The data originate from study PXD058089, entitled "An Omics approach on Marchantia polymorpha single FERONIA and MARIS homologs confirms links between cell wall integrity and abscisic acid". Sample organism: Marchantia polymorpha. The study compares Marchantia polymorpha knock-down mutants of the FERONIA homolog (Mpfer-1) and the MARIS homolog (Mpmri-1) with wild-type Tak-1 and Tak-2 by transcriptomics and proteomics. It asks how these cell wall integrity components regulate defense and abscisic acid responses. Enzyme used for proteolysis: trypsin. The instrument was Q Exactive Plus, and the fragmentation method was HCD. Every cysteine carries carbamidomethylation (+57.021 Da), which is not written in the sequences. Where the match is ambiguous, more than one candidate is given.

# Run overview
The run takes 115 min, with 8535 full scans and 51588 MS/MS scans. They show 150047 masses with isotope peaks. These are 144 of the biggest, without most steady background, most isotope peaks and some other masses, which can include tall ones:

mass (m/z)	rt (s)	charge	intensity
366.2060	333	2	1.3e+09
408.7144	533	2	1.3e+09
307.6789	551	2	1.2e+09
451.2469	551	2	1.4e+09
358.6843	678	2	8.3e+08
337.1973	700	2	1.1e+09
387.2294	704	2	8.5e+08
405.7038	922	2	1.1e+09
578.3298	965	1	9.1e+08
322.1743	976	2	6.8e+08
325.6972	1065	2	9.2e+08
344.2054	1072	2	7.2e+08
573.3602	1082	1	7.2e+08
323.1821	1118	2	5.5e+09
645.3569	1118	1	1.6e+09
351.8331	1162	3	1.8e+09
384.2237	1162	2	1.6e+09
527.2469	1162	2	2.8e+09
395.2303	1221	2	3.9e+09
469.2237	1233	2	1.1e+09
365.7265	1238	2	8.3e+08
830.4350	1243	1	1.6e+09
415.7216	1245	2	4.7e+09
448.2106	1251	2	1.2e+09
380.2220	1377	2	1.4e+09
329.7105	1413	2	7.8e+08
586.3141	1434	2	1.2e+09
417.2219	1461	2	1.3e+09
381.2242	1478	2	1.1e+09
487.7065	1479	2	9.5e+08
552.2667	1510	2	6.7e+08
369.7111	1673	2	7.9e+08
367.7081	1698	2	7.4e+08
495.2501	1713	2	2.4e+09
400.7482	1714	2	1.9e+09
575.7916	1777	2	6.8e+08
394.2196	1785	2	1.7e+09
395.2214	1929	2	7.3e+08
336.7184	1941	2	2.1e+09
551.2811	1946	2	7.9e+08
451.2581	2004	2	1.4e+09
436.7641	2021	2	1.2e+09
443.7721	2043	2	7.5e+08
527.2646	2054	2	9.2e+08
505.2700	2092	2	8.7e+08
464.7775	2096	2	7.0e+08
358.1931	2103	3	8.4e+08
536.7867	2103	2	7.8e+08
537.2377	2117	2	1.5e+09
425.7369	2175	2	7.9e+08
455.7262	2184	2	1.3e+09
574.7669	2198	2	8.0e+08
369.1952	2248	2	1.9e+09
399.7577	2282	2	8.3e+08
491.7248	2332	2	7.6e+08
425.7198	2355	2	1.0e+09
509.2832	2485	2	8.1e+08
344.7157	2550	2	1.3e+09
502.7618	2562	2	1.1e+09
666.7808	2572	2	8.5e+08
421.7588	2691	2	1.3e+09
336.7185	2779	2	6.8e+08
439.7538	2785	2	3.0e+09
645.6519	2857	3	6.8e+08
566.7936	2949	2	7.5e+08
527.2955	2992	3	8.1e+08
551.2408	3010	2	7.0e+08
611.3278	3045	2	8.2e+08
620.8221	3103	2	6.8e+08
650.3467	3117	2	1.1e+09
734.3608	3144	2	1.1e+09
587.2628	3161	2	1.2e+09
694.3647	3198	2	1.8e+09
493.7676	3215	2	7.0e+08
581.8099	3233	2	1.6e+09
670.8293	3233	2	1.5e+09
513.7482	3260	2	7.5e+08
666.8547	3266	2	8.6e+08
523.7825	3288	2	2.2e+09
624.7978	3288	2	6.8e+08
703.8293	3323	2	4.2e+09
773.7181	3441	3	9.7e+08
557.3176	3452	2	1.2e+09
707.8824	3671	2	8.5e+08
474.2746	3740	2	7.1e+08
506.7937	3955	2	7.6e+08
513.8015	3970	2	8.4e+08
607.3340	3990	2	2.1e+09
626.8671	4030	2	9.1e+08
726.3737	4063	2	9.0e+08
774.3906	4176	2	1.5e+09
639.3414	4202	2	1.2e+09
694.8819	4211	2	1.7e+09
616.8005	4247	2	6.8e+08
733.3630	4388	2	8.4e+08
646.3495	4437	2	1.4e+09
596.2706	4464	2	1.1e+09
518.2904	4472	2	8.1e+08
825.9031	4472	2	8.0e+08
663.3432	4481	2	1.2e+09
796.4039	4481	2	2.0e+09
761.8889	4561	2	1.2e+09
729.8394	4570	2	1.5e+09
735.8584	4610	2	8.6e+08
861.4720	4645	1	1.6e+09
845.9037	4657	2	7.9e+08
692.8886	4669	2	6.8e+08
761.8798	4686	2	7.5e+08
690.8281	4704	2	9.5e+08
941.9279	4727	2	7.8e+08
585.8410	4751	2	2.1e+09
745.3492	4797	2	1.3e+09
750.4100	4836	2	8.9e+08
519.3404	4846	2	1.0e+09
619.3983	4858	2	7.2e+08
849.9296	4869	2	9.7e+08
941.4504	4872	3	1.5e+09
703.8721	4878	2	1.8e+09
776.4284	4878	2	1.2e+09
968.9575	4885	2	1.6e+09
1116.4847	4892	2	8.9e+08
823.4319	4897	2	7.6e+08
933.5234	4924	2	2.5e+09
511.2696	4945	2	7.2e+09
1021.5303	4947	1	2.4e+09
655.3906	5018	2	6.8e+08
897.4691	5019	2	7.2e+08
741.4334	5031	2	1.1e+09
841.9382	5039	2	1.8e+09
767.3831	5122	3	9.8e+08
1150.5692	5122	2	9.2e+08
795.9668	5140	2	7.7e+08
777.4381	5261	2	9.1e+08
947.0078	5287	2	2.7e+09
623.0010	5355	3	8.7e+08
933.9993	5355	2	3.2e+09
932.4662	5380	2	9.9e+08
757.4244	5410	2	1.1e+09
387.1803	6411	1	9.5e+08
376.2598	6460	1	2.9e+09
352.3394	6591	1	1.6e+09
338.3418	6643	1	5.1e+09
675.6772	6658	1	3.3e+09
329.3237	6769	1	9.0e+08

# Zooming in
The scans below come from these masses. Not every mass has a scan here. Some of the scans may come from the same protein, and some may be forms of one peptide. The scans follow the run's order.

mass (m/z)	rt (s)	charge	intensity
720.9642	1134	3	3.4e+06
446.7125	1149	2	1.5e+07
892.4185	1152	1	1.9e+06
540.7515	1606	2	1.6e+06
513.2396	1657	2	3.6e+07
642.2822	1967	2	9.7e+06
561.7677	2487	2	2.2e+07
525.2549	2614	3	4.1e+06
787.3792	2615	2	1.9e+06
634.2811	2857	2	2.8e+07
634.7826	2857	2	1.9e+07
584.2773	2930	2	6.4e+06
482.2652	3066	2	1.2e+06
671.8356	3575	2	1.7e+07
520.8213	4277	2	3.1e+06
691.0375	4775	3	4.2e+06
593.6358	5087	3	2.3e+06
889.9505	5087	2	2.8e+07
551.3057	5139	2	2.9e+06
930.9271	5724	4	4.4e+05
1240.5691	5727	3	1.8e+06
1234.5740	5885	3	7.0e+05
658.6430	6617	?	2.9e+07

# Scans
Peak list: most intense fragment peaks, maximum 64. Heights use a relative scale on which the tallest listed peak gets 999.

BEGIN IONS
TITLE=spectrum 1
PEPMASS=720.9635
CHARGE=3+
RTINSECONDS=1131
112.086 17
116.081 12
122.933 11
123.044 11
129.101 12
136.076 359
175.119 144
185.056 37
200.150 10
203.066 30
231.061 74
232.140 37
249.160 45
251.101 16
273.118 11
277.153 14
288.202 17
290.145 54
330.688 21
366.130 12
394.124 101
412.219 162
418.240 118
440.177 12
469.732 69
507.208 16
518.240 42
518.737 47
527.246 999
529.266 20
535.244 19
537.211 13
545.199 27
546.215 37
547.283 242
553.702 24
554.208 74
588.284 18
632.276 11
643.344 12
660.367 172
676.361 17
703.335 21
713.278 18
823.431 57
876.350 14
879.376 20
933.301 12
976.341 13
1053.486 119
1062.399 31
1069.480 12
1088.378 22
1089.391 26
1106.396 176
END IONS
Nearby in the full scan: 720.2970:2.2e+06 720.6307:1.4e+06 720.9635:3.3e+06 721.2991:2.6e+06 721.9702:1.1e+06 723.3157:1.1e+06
First choice: no reliable match

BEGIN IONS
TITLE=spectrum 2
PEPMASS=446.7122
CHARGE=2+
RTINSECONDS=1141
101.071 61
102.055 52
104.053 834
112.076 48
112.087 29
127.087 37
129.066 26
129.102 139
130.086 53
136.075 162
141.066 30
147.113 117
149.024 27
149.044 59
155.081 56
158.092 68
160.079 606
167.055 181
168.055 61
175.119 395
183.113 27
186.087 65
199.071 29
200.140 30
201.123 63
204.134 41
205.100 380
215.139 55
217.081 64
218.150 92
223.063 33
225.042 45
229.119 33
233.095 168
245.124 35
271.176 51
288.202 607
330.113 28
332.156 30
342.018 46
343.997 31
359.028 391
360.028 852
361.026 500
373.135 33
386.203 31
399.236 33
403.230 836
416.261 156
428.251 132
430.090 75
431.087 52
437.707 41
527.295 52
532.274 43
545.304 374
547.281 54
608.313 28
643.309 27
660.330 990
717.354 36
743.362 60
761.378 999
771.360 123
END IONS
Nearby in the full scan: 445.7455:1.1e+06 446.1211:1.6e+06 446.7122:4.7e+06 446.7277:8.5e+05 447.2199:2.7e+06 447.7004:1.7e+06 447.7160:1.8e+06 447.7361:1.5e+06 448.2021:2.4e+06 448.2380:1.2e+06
First choice: MTDEQLR
Confidence in the match: very high
From: Glucose-6-phosphate 1-dehydrogenase (Mp_6g01190, A0AAF6BMB3)
Explained peaks: immonium Q 101.071, immonium E 102.055, immonium M 104.053, immonium R-NH3 112.087, y1-NH3+ 158.092, y1+ 175.119, internal TD-H2O 199.071, a2+ 205.100, internal TD 217.081, b2+ 233.095, y2-NH3+ 271.176, y2+ 288.202, b3-H2O+ 330.113, internal DEQ 373.135, y3-NH3+ 399.236, y3+ 416.261, prec-H2O++ 437.707, y4-H2O+ 527.295, y4+ 545.304, y5-NH3+ 643.309, y5+ 660.330, y6-H2O+ 743.362, y6+ 761.378

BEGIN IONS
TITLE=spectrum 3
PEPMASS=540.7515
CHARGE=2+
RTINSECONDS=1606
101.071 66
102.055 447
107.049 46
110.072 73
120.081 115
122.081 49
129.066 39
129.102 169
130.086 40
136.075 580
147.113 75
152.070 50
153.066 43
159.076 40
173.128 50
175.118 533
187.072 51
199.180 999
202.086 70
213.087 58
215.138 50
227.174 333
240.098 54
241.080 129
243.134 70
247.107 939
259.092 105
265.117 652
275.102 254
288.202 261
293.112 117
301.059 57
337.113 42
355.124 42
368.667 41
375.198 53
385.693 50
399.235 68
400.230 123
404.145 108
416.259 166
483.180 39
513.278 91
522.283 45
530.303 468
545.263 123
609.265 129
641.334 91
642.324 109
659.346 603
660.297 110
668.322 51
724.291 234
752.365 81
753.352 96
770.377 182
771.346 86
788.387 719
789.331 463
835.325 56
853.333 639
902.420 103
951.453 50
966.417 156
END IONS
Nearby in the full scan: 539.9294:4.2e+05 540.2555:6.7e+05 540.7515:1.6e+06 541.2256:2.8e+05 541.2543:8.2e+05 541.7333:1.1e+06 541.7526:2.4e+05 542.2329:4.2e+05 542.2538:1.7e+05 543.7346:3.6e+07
First choice: EYEENQLR
Confidence in the match: very high
From: Structural maintenance of chromosomes protein (Mp_1g29090, A0AAF6AVF5)
Explained peaks: immonium Q 101.071, a1+ 102.055, immonium Y 136.075, y1+ 175.118, internal EE-H2O 241.080, internal EE 259.092, a2+ 265.117, b2-H2O+ 275.102, y2+ 288.202, b2+ 293.112, y6-H2O++ 385.693, y3-NH3+ 399.235, b3-H2O+ 404.145, y3+ 416.259, y4-NH3+ 513.278, y4+ 530.303, y5-H2O+ 641.334, y5-NH3+ 642.324, y5+ 659.346, y6-H2O+ 770.377, y6+ 788.387, y7+ 951.453

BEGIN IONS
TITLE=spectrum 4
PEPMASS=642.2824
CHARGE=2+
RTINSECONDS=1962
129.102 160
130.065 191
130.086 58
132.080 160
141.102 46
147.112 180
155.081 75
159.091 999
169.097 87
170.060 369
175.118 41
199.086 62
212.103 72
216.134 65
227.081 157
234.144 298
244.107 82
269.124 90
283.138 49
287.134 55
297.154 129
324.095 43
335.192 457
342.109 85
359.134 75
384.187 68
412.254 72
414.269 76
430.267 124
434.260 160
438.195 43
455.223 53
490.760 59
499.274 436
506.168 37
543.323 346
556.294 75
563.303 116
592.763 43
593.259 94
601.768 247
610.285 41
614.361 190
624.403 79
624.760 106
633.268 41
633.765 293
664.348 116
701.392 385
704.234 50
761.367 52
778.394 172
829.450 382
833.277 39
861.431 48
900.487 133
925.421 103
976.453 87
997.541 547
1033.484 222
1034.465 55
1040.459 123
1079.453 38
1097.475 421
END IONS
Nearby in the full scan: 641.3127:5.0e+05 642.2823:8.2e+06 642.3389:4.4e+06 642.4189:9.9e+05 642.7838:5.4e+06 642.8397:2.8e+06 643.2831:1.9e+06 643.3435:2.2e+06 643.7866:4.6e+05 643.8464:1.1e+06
First choice: WGDM[Oxidation]NTEVTSK
Confidence in the match: very high
From: Glucose-6-phosphate 1-dehydrogenase (Mp_6g01190, A0AAF6BMB3)
Explained peaks: y1-H2O+ 129.102, y1-NH3+ 130.086, y1+ 147.112, immonium W 159.091, y2-H2O+ 216.134, y2+ 234.144, b2+ 244.107, y3+ 335.192, b3+ 359.134, y4+ 434.260, b4+ 506.168, y5+ 563.303, prec-CH4SO++ 610.285, prec-NH3++ 633.765, y6+ 664.348, b6-NH3+ 704.234, y7-NH3+ 761.367, y7+ 778.394, b7-NH3+ 833.277, y8-CH4SO+ 861.431, y8+ 925.421, y9-CH4SO+ 976.453, y10-CH4SO+ 1033.484, y9+ 1040.459, y10+ 1097.475

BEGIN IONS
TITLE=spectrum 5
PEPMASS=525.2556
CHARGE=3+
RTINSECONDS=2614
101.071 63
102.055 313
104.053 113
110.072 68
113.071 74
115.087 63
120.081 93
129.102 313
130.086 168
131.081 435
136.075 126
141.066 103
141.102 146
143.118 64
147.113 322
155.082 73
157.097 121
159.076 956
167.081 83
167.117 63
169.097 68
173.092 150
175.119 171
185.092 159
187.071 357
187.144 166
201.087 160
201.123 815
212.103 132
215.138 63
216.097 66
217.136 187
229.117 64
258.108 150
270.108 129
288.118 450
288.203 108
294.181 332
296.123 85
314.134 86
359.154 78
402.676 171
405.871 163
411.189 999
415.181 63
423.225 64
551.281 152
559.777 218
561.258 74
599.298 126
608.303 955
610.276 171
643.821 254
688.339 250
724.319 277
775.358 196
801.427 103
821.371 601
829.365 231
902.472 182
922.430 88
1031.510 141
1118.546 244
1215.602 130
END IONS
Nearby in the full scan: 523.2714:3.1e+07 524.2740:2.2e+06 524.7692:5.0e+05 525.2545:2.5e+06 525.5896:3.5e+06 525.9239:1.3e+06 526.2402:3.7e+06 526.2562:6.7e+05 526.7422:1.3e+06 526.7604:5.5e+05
First choice: TGEAPSETLHQEFK
Confidence in the match: very high
From: Glucose-6-phosphate 1-dehydrogenase (Mp_6g01190, A0AAF6BMB3)
Explained peaks: immonium Q 101.071, immonium E 102.055, immonium H 110.072, immonium F 120.081, y1-H2O+ 129.102, y1-NH3+ 130.086, a2+ 131.081, b2-H2O+ 141.066, internal AP-CO 141.102, y1+ 147.113, internal PS-CO 157.097, b2+ 159.076, internal PS-H2O 167.081, internal AP 169.097, internal EA-CO 173.092, internal PS 185.092, internal GE 187.071, internal TL-CO 187.144, internal EA 201.087, internal TL 215.138, internal QE 258.108, b3-H2O+ 270.108, b3+ 288.118, y2+ 294.181, internal PSE-H2O 296.123, internal PSE 314.134, b4+ 359.154, internal PSET 415.181, y3+ 423.225, y4+ 551.281, y9++ 559.777, y10-H2O++ 599.298, y10++ 608.303, y11++ 643.821, y5+ 688.339, y6+ 801.427, y7+ 902.472, y8+ 1031.510, y9+ 1118.546, y10+ 1215.602

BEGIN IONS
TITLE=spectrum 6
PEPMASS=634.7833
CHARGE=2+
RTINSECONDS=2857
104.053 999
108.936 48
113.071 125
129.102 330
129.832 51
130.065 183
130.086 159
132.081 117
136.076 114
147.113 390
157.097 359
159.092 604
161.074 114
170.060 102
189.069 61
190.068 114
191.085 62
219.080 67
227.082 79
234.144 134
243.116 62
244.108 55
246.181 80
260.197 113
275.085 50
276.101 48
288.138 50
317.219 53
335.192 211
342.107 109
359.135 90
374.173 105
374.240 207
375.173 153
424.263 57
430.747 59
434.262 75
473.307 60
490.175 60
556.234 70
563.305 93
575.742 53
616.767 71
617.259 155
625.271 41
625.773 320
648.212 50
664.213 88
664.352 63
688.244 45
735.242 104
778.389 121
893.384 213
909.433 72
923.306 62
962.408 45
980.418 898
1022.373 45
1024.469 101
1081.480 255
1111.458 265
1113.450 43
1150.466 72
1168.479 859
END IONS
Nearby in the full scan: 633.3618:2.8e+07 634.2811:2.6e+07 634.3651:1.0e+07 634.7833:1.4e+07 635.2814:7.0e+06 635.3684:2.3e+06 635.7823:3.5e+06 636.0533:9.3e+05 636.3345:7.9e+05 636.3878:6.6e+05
First choice: WGDMNTEVTSK with an M+1 precursor
Confidence in the match: high
From: Glucose-6-phosphate 1-dehydrogenase (Mp_6g01190, A0AAF6BMB3)
Explained peaks: immonium M 104.053, y1-H2O+ 129.102, y1-NH3+ 130.086, y1+ 147.113, immonium W 159.092, y2+ 234.144, b2+ 244.108, y3+ 335.192, b3+ 359.135, y4+ 434.262, b4+ 490.175, y5+ 563.305, prec-NH3++ 625.773, y6+ 664.352, b6-NH3+ 688.244, y7+ 778.389, y8+ 909.433, y9+ 1024.469, y10+ 1081.480

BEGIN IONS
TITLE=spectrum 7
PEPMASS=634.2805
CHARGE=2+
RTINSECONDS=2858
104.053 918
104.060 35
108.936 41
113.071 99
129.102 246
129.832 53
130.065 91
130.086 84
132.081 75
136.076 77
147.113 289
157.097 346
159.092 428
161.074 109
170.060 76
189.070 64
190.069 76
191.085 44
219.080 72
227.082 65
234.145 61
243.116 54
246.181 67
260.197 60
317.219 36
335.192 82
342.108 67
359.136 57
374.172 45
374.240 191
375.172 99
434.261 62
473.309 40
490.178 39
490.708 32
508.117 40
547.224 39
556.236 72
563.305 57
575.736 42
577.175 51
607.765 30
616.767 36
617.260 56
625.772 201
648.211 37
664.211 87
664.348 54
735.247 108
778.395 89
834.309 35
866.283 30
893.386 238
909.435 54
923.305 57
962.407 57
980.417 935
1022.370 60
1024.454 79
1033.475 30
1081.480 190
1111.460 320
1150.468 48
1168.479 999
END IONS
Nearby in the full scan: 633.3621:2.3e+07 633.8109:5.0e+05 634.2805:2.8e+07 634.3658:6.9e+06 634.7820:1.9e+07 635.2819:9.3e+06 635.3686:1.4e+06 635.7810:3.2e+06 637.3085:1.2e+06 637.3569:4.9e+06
Compared with scan 4, the neutral mass is about 16.00 Da lighter. The peaks in common include that scan's b3+, y1+, y2+, y3+, y4+, y5+, y6+ and y7+. Moved by the same mass: scan 4's y8+ to 909.435, y9+ to 1024.454, y10+ to 1081.480.
First choice: WGDMNTEVTSK
Confidence in the match: high
From: Glucose-6-phosphate 1-dehydrogenase (Mp_6g01190, A0AAF6BMB3)
Explained peaks: immonium M 104.053, y1-H2O+ 129.102, y1-NH3+ 130.086, y1+ 147.113, immonium W 159.092, y2+ 234.145, y3+ 335.192, b3+ 359.136, y4+ 434.261, b4+ 490.178, y5+ 563.305, prec-NH3++ 625.772, y6+ 664.348, y7+ 778.395, b7+ 834.309, y8+ 909.435, y9+ 1024.454, y10+ 1081.480

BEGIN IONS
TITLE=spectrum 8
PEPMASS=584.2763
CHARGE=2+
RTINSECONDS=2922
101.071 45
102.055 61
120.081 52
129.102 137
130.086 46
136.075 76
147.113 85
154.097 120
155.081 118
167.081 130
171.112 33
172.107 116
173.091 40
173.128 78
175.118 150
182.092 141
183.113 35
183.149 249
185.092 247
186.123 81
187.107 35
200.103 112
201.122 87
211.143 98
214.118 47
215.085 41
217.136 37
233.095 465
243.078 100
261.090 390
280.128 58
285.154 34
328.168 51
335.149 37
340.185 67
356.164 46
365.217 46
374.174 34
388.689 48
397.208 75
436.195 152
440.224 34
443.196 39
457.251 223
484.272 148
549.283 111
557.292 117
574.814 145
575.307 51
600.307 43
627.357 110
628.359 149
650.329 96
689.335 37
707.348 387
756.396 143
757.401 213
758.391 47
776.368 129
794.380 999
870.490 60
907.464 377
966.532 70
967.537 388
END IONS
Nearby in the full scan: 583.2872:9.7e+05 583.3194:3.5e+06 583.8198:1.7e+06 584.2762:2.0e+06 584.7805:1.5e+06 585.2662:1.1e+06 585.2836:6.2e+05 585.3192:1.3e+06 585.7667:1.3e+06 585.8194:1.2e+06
First choice: EMISGTLTCR
Confidence in the match: very high
From: Glucose-6-phosphate 1-dehydrogenase (Mp_6g01190, A0AAF6BMB3)
Explained peaks: a1+ 102.055, internal IS-CO 173.128, y1+ 175.118, internal IS-H2O 183.113, internal IS 201.122, a2+ 233.095, b2-H2O+ 243.078, b2+ 261.090, y2+ 335.149, b3-H2O+ 356.164, b3+ 374.174, y7-H2O++ 388.689, y3+ 436.195, b4-H2O+ 443.196, y4+ 549.283, y5+ 650.329, y6-H2O+ 689.335, y6+ 707.348, y7-H2O+ 776.368, y7+ 794.380, y8+ 907.464

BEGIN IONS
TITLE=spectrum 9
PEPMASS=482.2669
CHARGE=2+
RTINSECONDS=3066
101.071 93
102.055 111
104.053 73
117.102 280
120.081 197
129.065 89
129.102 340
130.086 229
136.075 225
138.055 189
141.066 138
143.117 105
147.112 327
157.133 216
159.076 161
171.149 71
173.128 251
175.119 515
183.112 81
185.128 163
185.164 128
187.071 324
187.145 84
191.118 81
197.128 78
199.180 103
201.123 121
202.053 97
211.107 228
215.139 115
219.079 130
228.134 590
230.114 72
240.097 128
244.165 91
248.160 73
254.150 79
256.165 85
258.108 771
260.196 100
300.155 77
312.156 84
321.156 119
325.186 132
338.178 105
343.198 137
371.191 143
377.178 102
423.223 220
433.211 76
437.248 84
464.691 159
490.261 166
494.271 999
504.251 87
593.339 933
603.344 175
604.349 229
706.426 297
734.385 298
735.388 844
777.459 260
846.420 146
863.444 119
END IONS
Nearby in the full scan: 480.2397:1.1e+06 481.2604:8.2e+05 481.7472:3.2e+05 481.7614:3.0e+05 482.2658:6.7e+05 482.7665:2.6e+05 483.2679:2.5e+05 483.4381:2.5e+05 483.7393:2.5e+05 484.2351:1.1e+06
First choice: ADALVGVYR
Confidence in the match: very high
From: Structural maintenance of chromosomes protein (Mp_1g29090, A0AAF6AVF5)
Explained peaks: immonium Y 136.075, a2+ 159.076, y1+ 175.119, b2+ 187.071, a3+ 230.114, b3-H2O+ 240.097, internal VGV 256.165, b3+ 258.108, internal DAL 300.155, y2-NH3+ 321.156, y2+ 338.178, a4+ 343.198, b4+ 371.191, y3+ 437.248, y4+ 494.271, y5+ 593.339, y6+ 706.426, y7+ 777.459

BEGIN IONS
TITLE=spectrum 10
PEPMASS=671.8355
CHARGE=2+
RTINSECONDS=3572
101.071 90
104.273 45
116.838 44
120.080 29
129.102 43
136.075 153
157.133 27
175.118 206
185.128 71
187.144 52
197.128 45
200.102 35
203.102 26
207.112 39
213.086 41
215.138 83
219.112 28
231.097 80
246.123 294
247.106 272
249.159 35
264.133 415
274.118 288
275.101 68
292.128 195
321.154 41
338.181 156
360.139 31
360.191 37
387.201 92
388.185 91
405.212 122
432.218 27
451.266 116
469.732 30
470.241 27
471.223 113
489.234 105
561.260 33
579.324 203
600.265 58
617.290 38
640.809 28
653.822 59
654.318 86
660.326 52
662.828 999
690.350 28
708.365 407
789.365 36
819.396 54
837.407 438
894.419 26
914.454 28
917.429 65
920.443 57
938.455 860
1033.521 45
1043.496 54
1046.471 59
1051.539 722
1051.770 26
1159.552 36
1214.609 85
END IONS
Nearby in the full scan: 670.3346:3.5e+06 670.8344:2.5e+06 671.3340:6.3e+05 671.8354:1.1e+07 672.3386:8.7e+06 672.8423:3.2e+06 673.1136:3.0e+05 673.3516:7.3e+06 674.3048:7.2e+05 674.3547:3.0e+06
First choice: QYLTEEQIYR
Confidence in the match: very high
From: Glucose-6-phosphate 1-dehydrogenase (Mp_6g01190, A0AAF6BMB3)
Explained peaks: a1+ 101.071, immonium Y 136.075, y1+ 175.118, internal LT-CO 187.144, internal LT-H2O 197.128, internal TE-CO 203.102, internal TE-H2O 213.086, internal LT 215.138, internal TE 231.097, a2+ 264.133, b2-H2O+ 274.118, b2-NH3+ 275.101, b2+ 292.128, y2-NH3+ 321.154, y2+ 338.181, internal TEE 360.139, b3-H2O+ 387.201, b3-NH3+ 388.185, b3+ 405.212, y3+ 451.266, y7++ 469.732, b4-NH3+ 489.234, y4+ 579.324, b5-H2O+ 617.290, prec-H2O++ 662.828, y5-H2O+ 690.350, y5+ 708.365, y6-H2O+ 819.396, y6+ 837.407, y7-H2O+ 920.443, y7+ 938.455, y8-H2O+ 1033.521, y8+ 1051.539, y9+ 1214.609

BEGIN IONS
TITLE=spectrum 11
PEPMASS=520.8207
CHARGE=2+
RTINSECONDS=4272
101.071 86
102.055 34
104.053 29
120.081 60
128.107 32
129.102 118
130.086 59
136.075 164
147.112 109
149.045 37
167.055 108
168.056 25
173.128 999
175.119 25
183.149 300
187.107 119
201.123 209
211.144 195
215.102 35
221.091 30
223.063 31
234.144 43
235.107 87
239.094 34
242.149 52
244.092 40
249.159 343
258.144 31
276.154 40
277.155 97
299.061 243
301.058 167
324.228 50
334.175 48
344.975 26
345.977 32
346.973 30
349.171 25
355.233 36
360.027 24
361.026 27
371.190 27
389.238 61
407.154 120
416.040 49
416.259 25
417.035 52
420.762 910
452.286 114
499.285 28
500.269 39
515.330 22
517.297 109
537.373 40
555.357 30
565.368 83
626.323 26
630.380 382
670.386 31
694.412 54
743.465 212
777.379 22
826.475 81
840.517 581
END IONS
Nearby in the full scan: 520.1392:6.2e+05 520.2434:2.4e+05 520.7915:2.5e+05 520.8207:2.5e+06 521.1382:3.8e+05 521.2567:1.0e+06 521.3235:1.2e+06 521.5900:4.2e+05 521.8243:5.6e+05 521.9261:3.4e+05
First choice: TVPLIQLEK
Confidence in the match: very high
From: DNA helicase (AXG93_2318s1130, A0A176VR81)
Explained peaks: immonium Q 101.071, immonium E 102.055, y1-H2O+ 129.102, y1-NH3+ 130.086, y1+ 147.112, a2+ 173.128, internal PL-CO 183.149, b2+ 201.123, internal PL 211.144, internal IQ 242.149, y2-H2O+ 258.144, y2+ 276.154, internal PLI 324.228, internal LIQ 355.233, internal QLE 371.190, y3+ 389.238, y7++ 420.762, internal PLIQ 452.286, y4-H2O+ 499.285, y4-NH3+ 500.269, y4+ 517.297, internal PLIQL 565.368, y5+ 630.380, internal PLIQLE 694.412, y6+ 743.465, y7+ 840.517

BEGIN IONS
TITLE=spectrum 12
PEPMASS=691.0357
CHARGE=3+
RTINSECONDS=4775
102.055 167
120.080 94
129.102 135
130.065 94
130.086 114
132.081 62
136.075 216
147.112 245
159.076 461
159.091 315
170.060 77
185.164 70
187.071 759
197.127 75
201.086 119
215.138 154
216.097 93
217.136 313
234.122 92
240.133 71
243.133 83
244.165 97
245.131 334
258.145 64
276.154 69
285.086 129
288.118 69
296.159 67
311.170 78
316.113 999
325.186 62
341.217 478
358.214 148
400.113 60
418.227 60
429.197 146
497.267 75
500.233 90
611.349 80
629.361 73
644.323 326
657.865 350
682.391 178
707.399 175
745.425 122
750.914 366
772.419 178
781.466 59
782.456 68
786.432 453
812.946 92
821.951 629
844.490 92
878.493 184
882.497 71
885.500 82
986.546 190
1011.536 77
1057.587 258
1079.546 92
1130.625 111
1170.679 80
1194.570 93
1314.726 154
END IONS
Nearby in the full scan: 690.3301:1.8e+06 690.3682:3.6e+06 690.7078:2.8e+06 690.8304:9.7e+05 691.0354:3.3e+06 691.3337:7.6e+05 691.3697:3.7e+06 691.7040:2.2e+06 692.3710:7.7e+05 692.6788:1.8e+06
First choice: DAEIAASVGSLATLKPEAAEK
Confidence in the match: very high
From: DNA helicase (AXG93_2318s1130, A0A176VR81)
Explained peaks: immonium E 102.055, y1-H2O+ 129.102, y1-NH3+ 130.086, y1+ 147.112, a2+ 159.076, b2+ 187.071, internal TL-H2O 197.127, internal AE 201.086, internal TL 215.138, internal EI 243.133, y2-H2O+ 258.145, y2+ 276.154, a3+ 288.118, b3+ 316.113, y4+ 418.227, b4+ 429.197, b5+ 500.233, y12++ 629.361, y6+ 644.323, y13++ 657.865, y14++ 707.399, y15++ 750.914, y7+ 772.419, y16++ 786.432, y17-H2O++ 812.946, y17++ 821.951, y18++ 878.493, y8+ 885.500, y9+ 986.546, y10+ 1057.587, y11+ 1170.679, y13+ 1314.726

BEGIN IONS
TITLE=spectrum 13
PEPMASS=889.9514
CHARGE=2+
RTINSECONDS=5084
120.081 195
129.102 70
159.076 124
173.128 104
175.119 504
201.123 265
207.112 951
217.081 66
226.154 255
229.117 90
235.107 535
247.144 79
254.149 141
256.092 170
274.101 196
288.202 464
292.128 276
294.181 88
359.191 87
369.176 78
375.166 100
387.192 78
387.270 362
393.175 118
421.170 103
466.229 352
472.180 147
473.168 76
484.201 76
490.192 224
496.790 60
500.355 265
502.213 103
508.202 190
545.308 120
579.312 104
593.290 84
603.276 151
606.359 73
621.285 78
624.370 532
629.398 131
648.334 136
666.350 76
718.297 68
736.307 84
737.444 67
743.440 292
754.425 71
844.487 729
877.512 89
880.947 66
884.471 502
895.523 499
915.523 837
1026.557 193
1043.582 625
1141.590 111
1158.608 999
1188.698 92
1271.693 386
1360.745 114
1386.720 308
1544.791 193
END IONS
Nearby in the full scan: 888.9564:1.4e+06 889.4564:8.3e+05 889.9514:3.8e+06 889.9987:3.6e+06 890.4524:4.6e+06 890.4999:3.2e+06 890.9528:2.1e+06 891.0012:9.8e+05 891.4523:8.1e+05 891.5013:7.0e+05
First choice: SFGTDLDQATNELVIR
Confidence in the match: very high
From: Glucose-6-phosphate 1-dehydrogenase (Mp_6g01190, A0AAF6BMB3)
Explained peaks: immonium F 120.081, internal GT 159.076, y1+ 175.119, internal DL-CO 201.123, a2+ 207.112, internal TD 217.081, internal DL 229.117, b2+ 235.107, internal GTD-H2O 256.092, internal GTD 274.101, y2+ 288.202, b3+ 292.128, b4-H2O+ 375.166, y3+ 387.270, b4+ 393.175, internal FGTD 421.170, b5-H2O+ 490.192, y4+ 500.355, b5+ 508.202, a6+ 593.290, b6-H2O+ 603.276, b6+ 621.285, y5+ 629.398, b7-H2O+ 718.297, b7+ 736.307, y6+ 743.440, y7+ 844.487, prec-H2O++ 880.947, y8+ 915.523, y9-NH3+ 1026.557, y9+ 1043.582, y10-NH3+ 1141.590, y10+ 1158.608, y11+ 1271.693, y12+ 1386.720, y14+ 1544.791

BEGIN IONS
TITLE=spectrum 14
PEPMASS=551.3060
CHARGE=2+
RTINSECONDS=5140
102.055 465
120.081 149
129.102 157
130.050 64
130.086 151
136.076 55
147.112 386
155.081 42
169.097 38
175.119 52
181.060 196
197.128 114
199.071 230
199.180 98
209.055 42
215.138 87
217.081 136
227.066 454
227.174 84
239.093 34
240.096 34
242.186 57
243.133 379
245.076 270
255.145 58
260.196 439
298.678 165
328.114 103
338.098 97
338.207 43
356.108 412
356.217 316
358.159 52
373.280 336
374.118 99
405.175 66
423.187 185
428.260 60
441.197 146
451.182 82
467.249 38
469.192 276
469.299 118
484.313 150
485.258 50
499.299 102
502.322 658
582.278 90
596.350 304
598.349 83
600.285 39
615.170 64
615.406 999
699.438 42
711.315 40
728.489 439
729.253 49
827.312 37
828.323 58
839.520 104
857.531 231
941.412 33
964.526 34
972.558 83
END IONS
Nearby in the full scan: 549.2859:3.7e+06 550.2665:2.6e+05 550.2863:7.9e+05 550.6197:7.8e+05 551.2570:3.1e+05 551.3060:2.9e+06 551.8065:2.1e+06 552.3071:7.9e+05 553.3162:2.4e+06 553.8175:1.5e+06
First choice: EDELLEILK
Confidence in the match: very high
From: histidinol-phosphate transaminase (AXG93_1154s1790, A0A176WT51)
Explained peaks: a1+ 102.055, y1-H2O+ 129.102, y1-NH3+ 130.086, y1+ 147.112, internal LL-CO 199.180, internal EL-CO 215.138, a2+ 217.081, b2-H2O+ 227.066, internal LL 227.174, y2-H2O+ 242.186, internal EL 243.133, b2+ 245.076, y2+ 260.196, internal ELL-H2O 338.207, b3-H2O+ 356.108, internal ELL 356.217, internal DEL 358.159, y3+ 373.280, b3+ 374.118, b4-H2O+ 469.192, internal LLEI 469.299, y4-H2O+ 484.313, internal ELLE 485.258, y4+ 502.322, b5-H2O+ 582.278, b5+ 600.285, y5+ 615.406, b6-H2O+ 711.315, y6+ 728.489, y7-H2O+ 839.520, y7+ 857.531, y8+ 972.558

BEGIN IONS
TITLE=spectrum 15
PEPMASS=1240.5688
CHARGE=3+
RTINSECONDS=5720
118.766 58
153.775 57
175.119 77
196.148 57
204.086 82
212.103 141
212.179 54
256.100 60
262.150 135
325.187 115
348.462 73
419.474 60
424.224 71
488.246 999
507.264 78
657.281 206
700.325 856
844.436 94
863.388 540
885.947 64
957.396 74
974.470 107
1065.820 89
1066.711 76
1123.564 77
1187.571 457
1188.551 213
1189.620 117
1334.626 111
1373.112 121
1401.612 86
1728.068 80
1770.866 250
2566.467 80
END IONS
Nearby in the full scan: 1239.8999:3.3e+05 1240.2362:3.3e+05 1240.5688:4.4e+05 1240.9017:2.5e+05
First choice: LDANENPYGPPPEVMEALGNM[Oxidation]QFPNIYPDPESR with an M+2 precursor
Confidence in the match: low
Not ruled out: LDANENPYGPPPEVM[Oxidation]EALGNMQFPNIYPDPESR with an M+2 precursor [very low]
From: histidinol-phosphate transaminase (AXG93_1154s1790, A0A176WT51), if the peptide is right
Explained peaks, assuming the first: y1+ 175.119, internal NP 212.103, y2+ 262.150, internal PNI 325.187, y4+ 488.246, b6+ 657.281, y6+ 700.325, y7+ 863.388, b9-NH3+ 957.396, y10+ 1187.571, y11+ 1334.626

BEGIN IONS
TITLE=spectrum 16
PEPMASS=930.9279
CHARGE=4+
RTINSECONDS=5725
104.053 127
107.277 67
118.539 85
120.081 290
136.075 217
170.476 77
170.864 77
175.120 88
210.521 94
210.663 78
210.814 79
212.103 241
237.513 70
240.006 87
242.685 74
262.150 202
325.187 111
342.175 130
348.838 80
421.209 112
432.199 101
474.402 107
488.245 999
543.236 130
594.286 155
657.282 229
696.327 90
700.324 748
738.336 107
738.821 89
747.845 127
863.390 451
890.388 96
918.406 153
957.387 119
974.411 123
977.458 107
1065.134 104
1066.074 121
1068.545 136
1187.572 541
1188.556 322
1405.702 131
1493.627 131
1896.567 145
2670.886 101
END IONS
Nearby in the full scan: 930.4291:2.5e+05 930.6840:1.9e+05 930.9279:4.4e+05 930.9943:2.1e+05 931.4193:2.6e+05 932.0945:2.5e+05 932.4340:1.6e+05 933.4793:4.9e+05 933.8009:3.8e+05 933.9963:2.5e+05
First choice: LDANENPYGPPPEVM[Oxidation]EALGNMQFPNIYPDPESR with an M+3 precursor
Confidence in the match: low
Not ruled out: LDANENPYGPPPEVMEALGNM[Oxidation]QFPNIYPDPESR with an M+3 precursor [low]
From: histidinol-phosphate transaminase (AXG93_1154s1790, A0A176WT51), if the peptide is right
Explained peaks, assuming the first: immonium M 104.053, immonium F 120.081, immonium Y 136.075, y1+ 175.120, internal NP 212.103, y2+ 262.150, internal PNI 325.187, internal PPPE 421.209, y7++ 432.199, y4+ 488.245, b5+ 543.236, y10++ 594.286, b6+ 657.282, y6+ 700.324, y7+ 863.390, b9-NH3+ 957.387, b9+ 974.411, y10+ 1187.572

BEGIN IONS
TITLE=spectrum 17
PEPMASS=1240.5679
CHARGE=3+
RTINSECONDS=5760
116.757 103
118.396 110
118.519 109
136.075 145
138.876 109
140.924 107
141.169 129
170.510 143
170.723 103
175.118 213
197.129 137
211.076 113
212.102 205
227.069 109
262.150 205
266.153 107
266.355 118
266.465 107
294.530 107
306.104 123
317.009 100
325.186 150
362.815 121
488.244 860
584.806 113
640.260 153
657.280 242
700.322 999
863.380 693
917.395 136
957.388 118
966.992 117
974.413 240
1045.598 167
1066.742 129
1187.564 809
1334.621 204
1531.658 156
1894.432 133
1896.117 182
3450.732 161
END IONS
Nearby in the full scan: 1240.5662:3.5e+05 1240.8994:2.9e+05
First choice: LDANENPYGPPPEVMEALGNM[Oxidation]QFPNIYPDPESR with an M+2 precursor
Confidence in the match: low
Not ruled out: LDANENPYGPPPEVM[Oxidation]EALGNMQFPNIYPDPESR with an M+2 precursor [very low]
From: histidinol-phosphate transaminase (AXG93_1154s1790, A0A176WT51)
Explained peaks, assuming the first: immonium Y 136.075, y1+ 175.118, internal NP 212.102, y2+ 262.150, internal PNI 325.186, y4+ 488.244, b6-NH3+ 640.260, b6+ 657.280, y6+ 700.322, y7+ 863.380, b8+ 917.395, b9-NH3+ 957.388, b9+ 974.413, y10+ 1187.564, y11+ 1334.621

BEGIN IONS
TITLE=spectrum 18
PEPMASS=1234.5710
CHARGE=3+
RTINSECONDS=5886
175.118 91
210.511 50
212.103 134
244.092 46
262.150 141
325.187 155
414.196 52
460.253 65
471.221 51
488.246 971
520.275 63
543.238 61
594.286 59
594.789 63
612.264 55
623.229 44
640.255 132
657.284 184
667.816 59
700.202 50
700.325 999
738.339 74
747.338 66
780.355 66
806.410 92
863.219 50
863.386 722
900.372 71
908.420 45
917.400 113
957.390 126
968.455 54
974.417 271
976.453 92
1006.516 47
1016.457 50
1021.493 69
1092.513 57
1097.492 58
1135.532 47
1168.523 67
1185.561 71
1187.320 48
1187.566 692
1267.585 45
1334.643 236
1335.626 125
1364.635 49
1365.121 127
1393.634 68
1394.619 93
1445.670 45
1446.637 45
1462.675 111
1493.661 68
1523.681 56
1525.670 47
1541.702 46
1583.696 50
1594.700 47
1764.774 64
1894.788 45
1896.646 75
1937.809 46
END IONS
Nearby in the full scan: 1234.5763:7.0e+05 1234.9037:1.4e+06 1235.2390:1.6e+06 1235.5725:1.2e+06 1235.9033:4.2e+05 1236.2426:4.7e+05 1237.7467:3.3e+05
First choice: LDANENPYGPPPEVMEALGNMQFPNIYPDPESR
Confidence in the match: very high
From: histidinol-phosphate transaminase (AXG93_1154s1790, A0A176WT51)
Explained peaks: y1+ 175.118, internal NP 212.103, internal NE 244.092, y2+ 262.150, internal PNI 325.187, b4+ 414.196, y4-NH3+ 471.221, y4+ 488.246, internal PPPEV 520.275, b5+ 543.238, y10++ 594.286, y10++ isotope 594.789, b6-NH3+ 640.255, b6+ 657.284, y11++ 667.816, y6+ 700.325, y7+ 863.386, b8-NH3+ 900.372, b8+ 917.400, b9-NH3+ 957.390, b9+ 974.417, b11+ 1168.523, y10+ 1187.566, y22++ 1267.585, y11+ 1334.643, y24++ 1364.635, b13+ 1394.619, y12-NH3+ 1445.670

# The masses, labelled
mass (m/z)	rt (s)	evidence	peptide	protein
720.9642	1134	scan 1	unknown	-
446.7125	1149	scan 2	MTDEQLR	Glucose-6-phosphate 1-dehydrogenase (A0AAF6BMB3)
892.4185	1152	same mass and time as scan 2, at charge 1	MTDEQLR	Glucose-6-phosphate 1-dehydrogenase (A0AAF6BMB3)
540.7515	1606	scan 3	EYEENQLR	Structural maintenance of chromosomes protein (A0AAF6AVF5)
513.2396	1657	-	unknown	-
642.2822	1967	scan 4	WGDM[Oxidation]NTEVTSK	Glucose-6-phosphate 1-dehydrogenase (A0AAF6BMB3)
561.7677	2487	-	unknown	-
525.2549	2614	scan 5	TGEAPSETLHQEFK	Glucose-6-phosphate 1-dehydrogenase (A0AAF6BMB3)
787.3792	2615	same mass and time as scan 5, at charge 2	TGEAPSETLHQEFK	Glucose-6-phosphate 1-dehydrogenase (A0AAF6BMB3)
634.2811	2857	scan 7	WGDMNTEVTSK	Glucose-6-phosphate 1-dehydrogenase (A0AAF6BMB3)
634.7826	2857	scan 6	WGDMNTEVTSK with an M+1 precursor	Glucose-6-phosphate 1-dehydrogenase (A0AAF6BMB3)
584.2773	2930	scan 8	EMISGTLTCR	Glucose-6-phosphate 1-dehydrogenase (A0AAF6BMB3)
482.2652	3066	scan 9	ADALVGVYR	Structural maintenance of chromosomes protein (A0AAF6AVF5)
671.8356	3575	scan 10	QYLTEEQIYR	Glucose-6-phosphate 1-dehydrogenase (A0AAF6BMB3)
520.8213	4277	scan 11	TVPLIQLEK	DNA helicase (A0A176VR81)
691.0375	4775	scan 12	DAEIAASVGSLATLKPEAAEK	DNA helicase (A0A176VR81)
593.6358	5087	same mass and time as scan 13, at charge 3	SFGTDLDQATNELVIR	Glucose-6-phosphate 1-dehydrogenase (A0AAF6BMB3)
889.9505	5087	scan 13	SFGTDLDQATNELVIR	Glucose-6-phosphate 1-dehydrogenase (A0AAF6BMB3)
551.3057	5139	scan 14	EDELLEILK	histidinol-phosphate transaminase (A0A176WT51)
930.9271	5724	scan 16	LDANENPYGPPPEVM[Oxidation]EALGNMQFPNIYPDPESR with an M+3 precursor (only a guess)	histidinol-phosphate transaminase (A0A176WT51), if the peptide is right
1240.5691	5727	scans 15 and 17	LDANENPYGPPPEVMEALGNM[Oxidation]QFPNIYPDPESR with an M+2 precursor (site uncertain)	histidinol-phosphate transaminase (A0A176WT51)
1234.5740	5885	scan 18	LDANENPYGPPPEVMEALGNMQFPNIYPDPESR	histidinol-phosphate transaminase (A0A176WT51)
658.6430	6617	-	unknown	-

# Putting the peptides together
- Scans 2, 4, 5, 6, 7, 8, 10 and 13: 6 peptides of Glucose-6-phosphate 1-dehydrogenase (Mp_6g01190, A0AAF6BMB3). These scans cover residues 108-121, 177-193, 295-304, 489-504 and 613-623 of its 623 residues.
- Scans 3 and 9: 2 peptides of Structural maintenance of chromosomes protein (Mp_1g29090, A0AAF6AVF5). These scans cover residues 795-802 and 1193-1201 of its 1220 residues.
- Scans 11 and 12: 2 peptides of DNA helicase (AXG93_2318s1130, A0A176VR81). These scans cover residues 30-59 of its 665 residues.
- Scans 14, 17 and 18: 2 peptides of histidinol-phosphate transaminase (AXG93_1154s1790, A0A176WT51). These scans cover residues 95-127 and 232-240 of its 419 residues. Scans 15 and 16 may belong here too.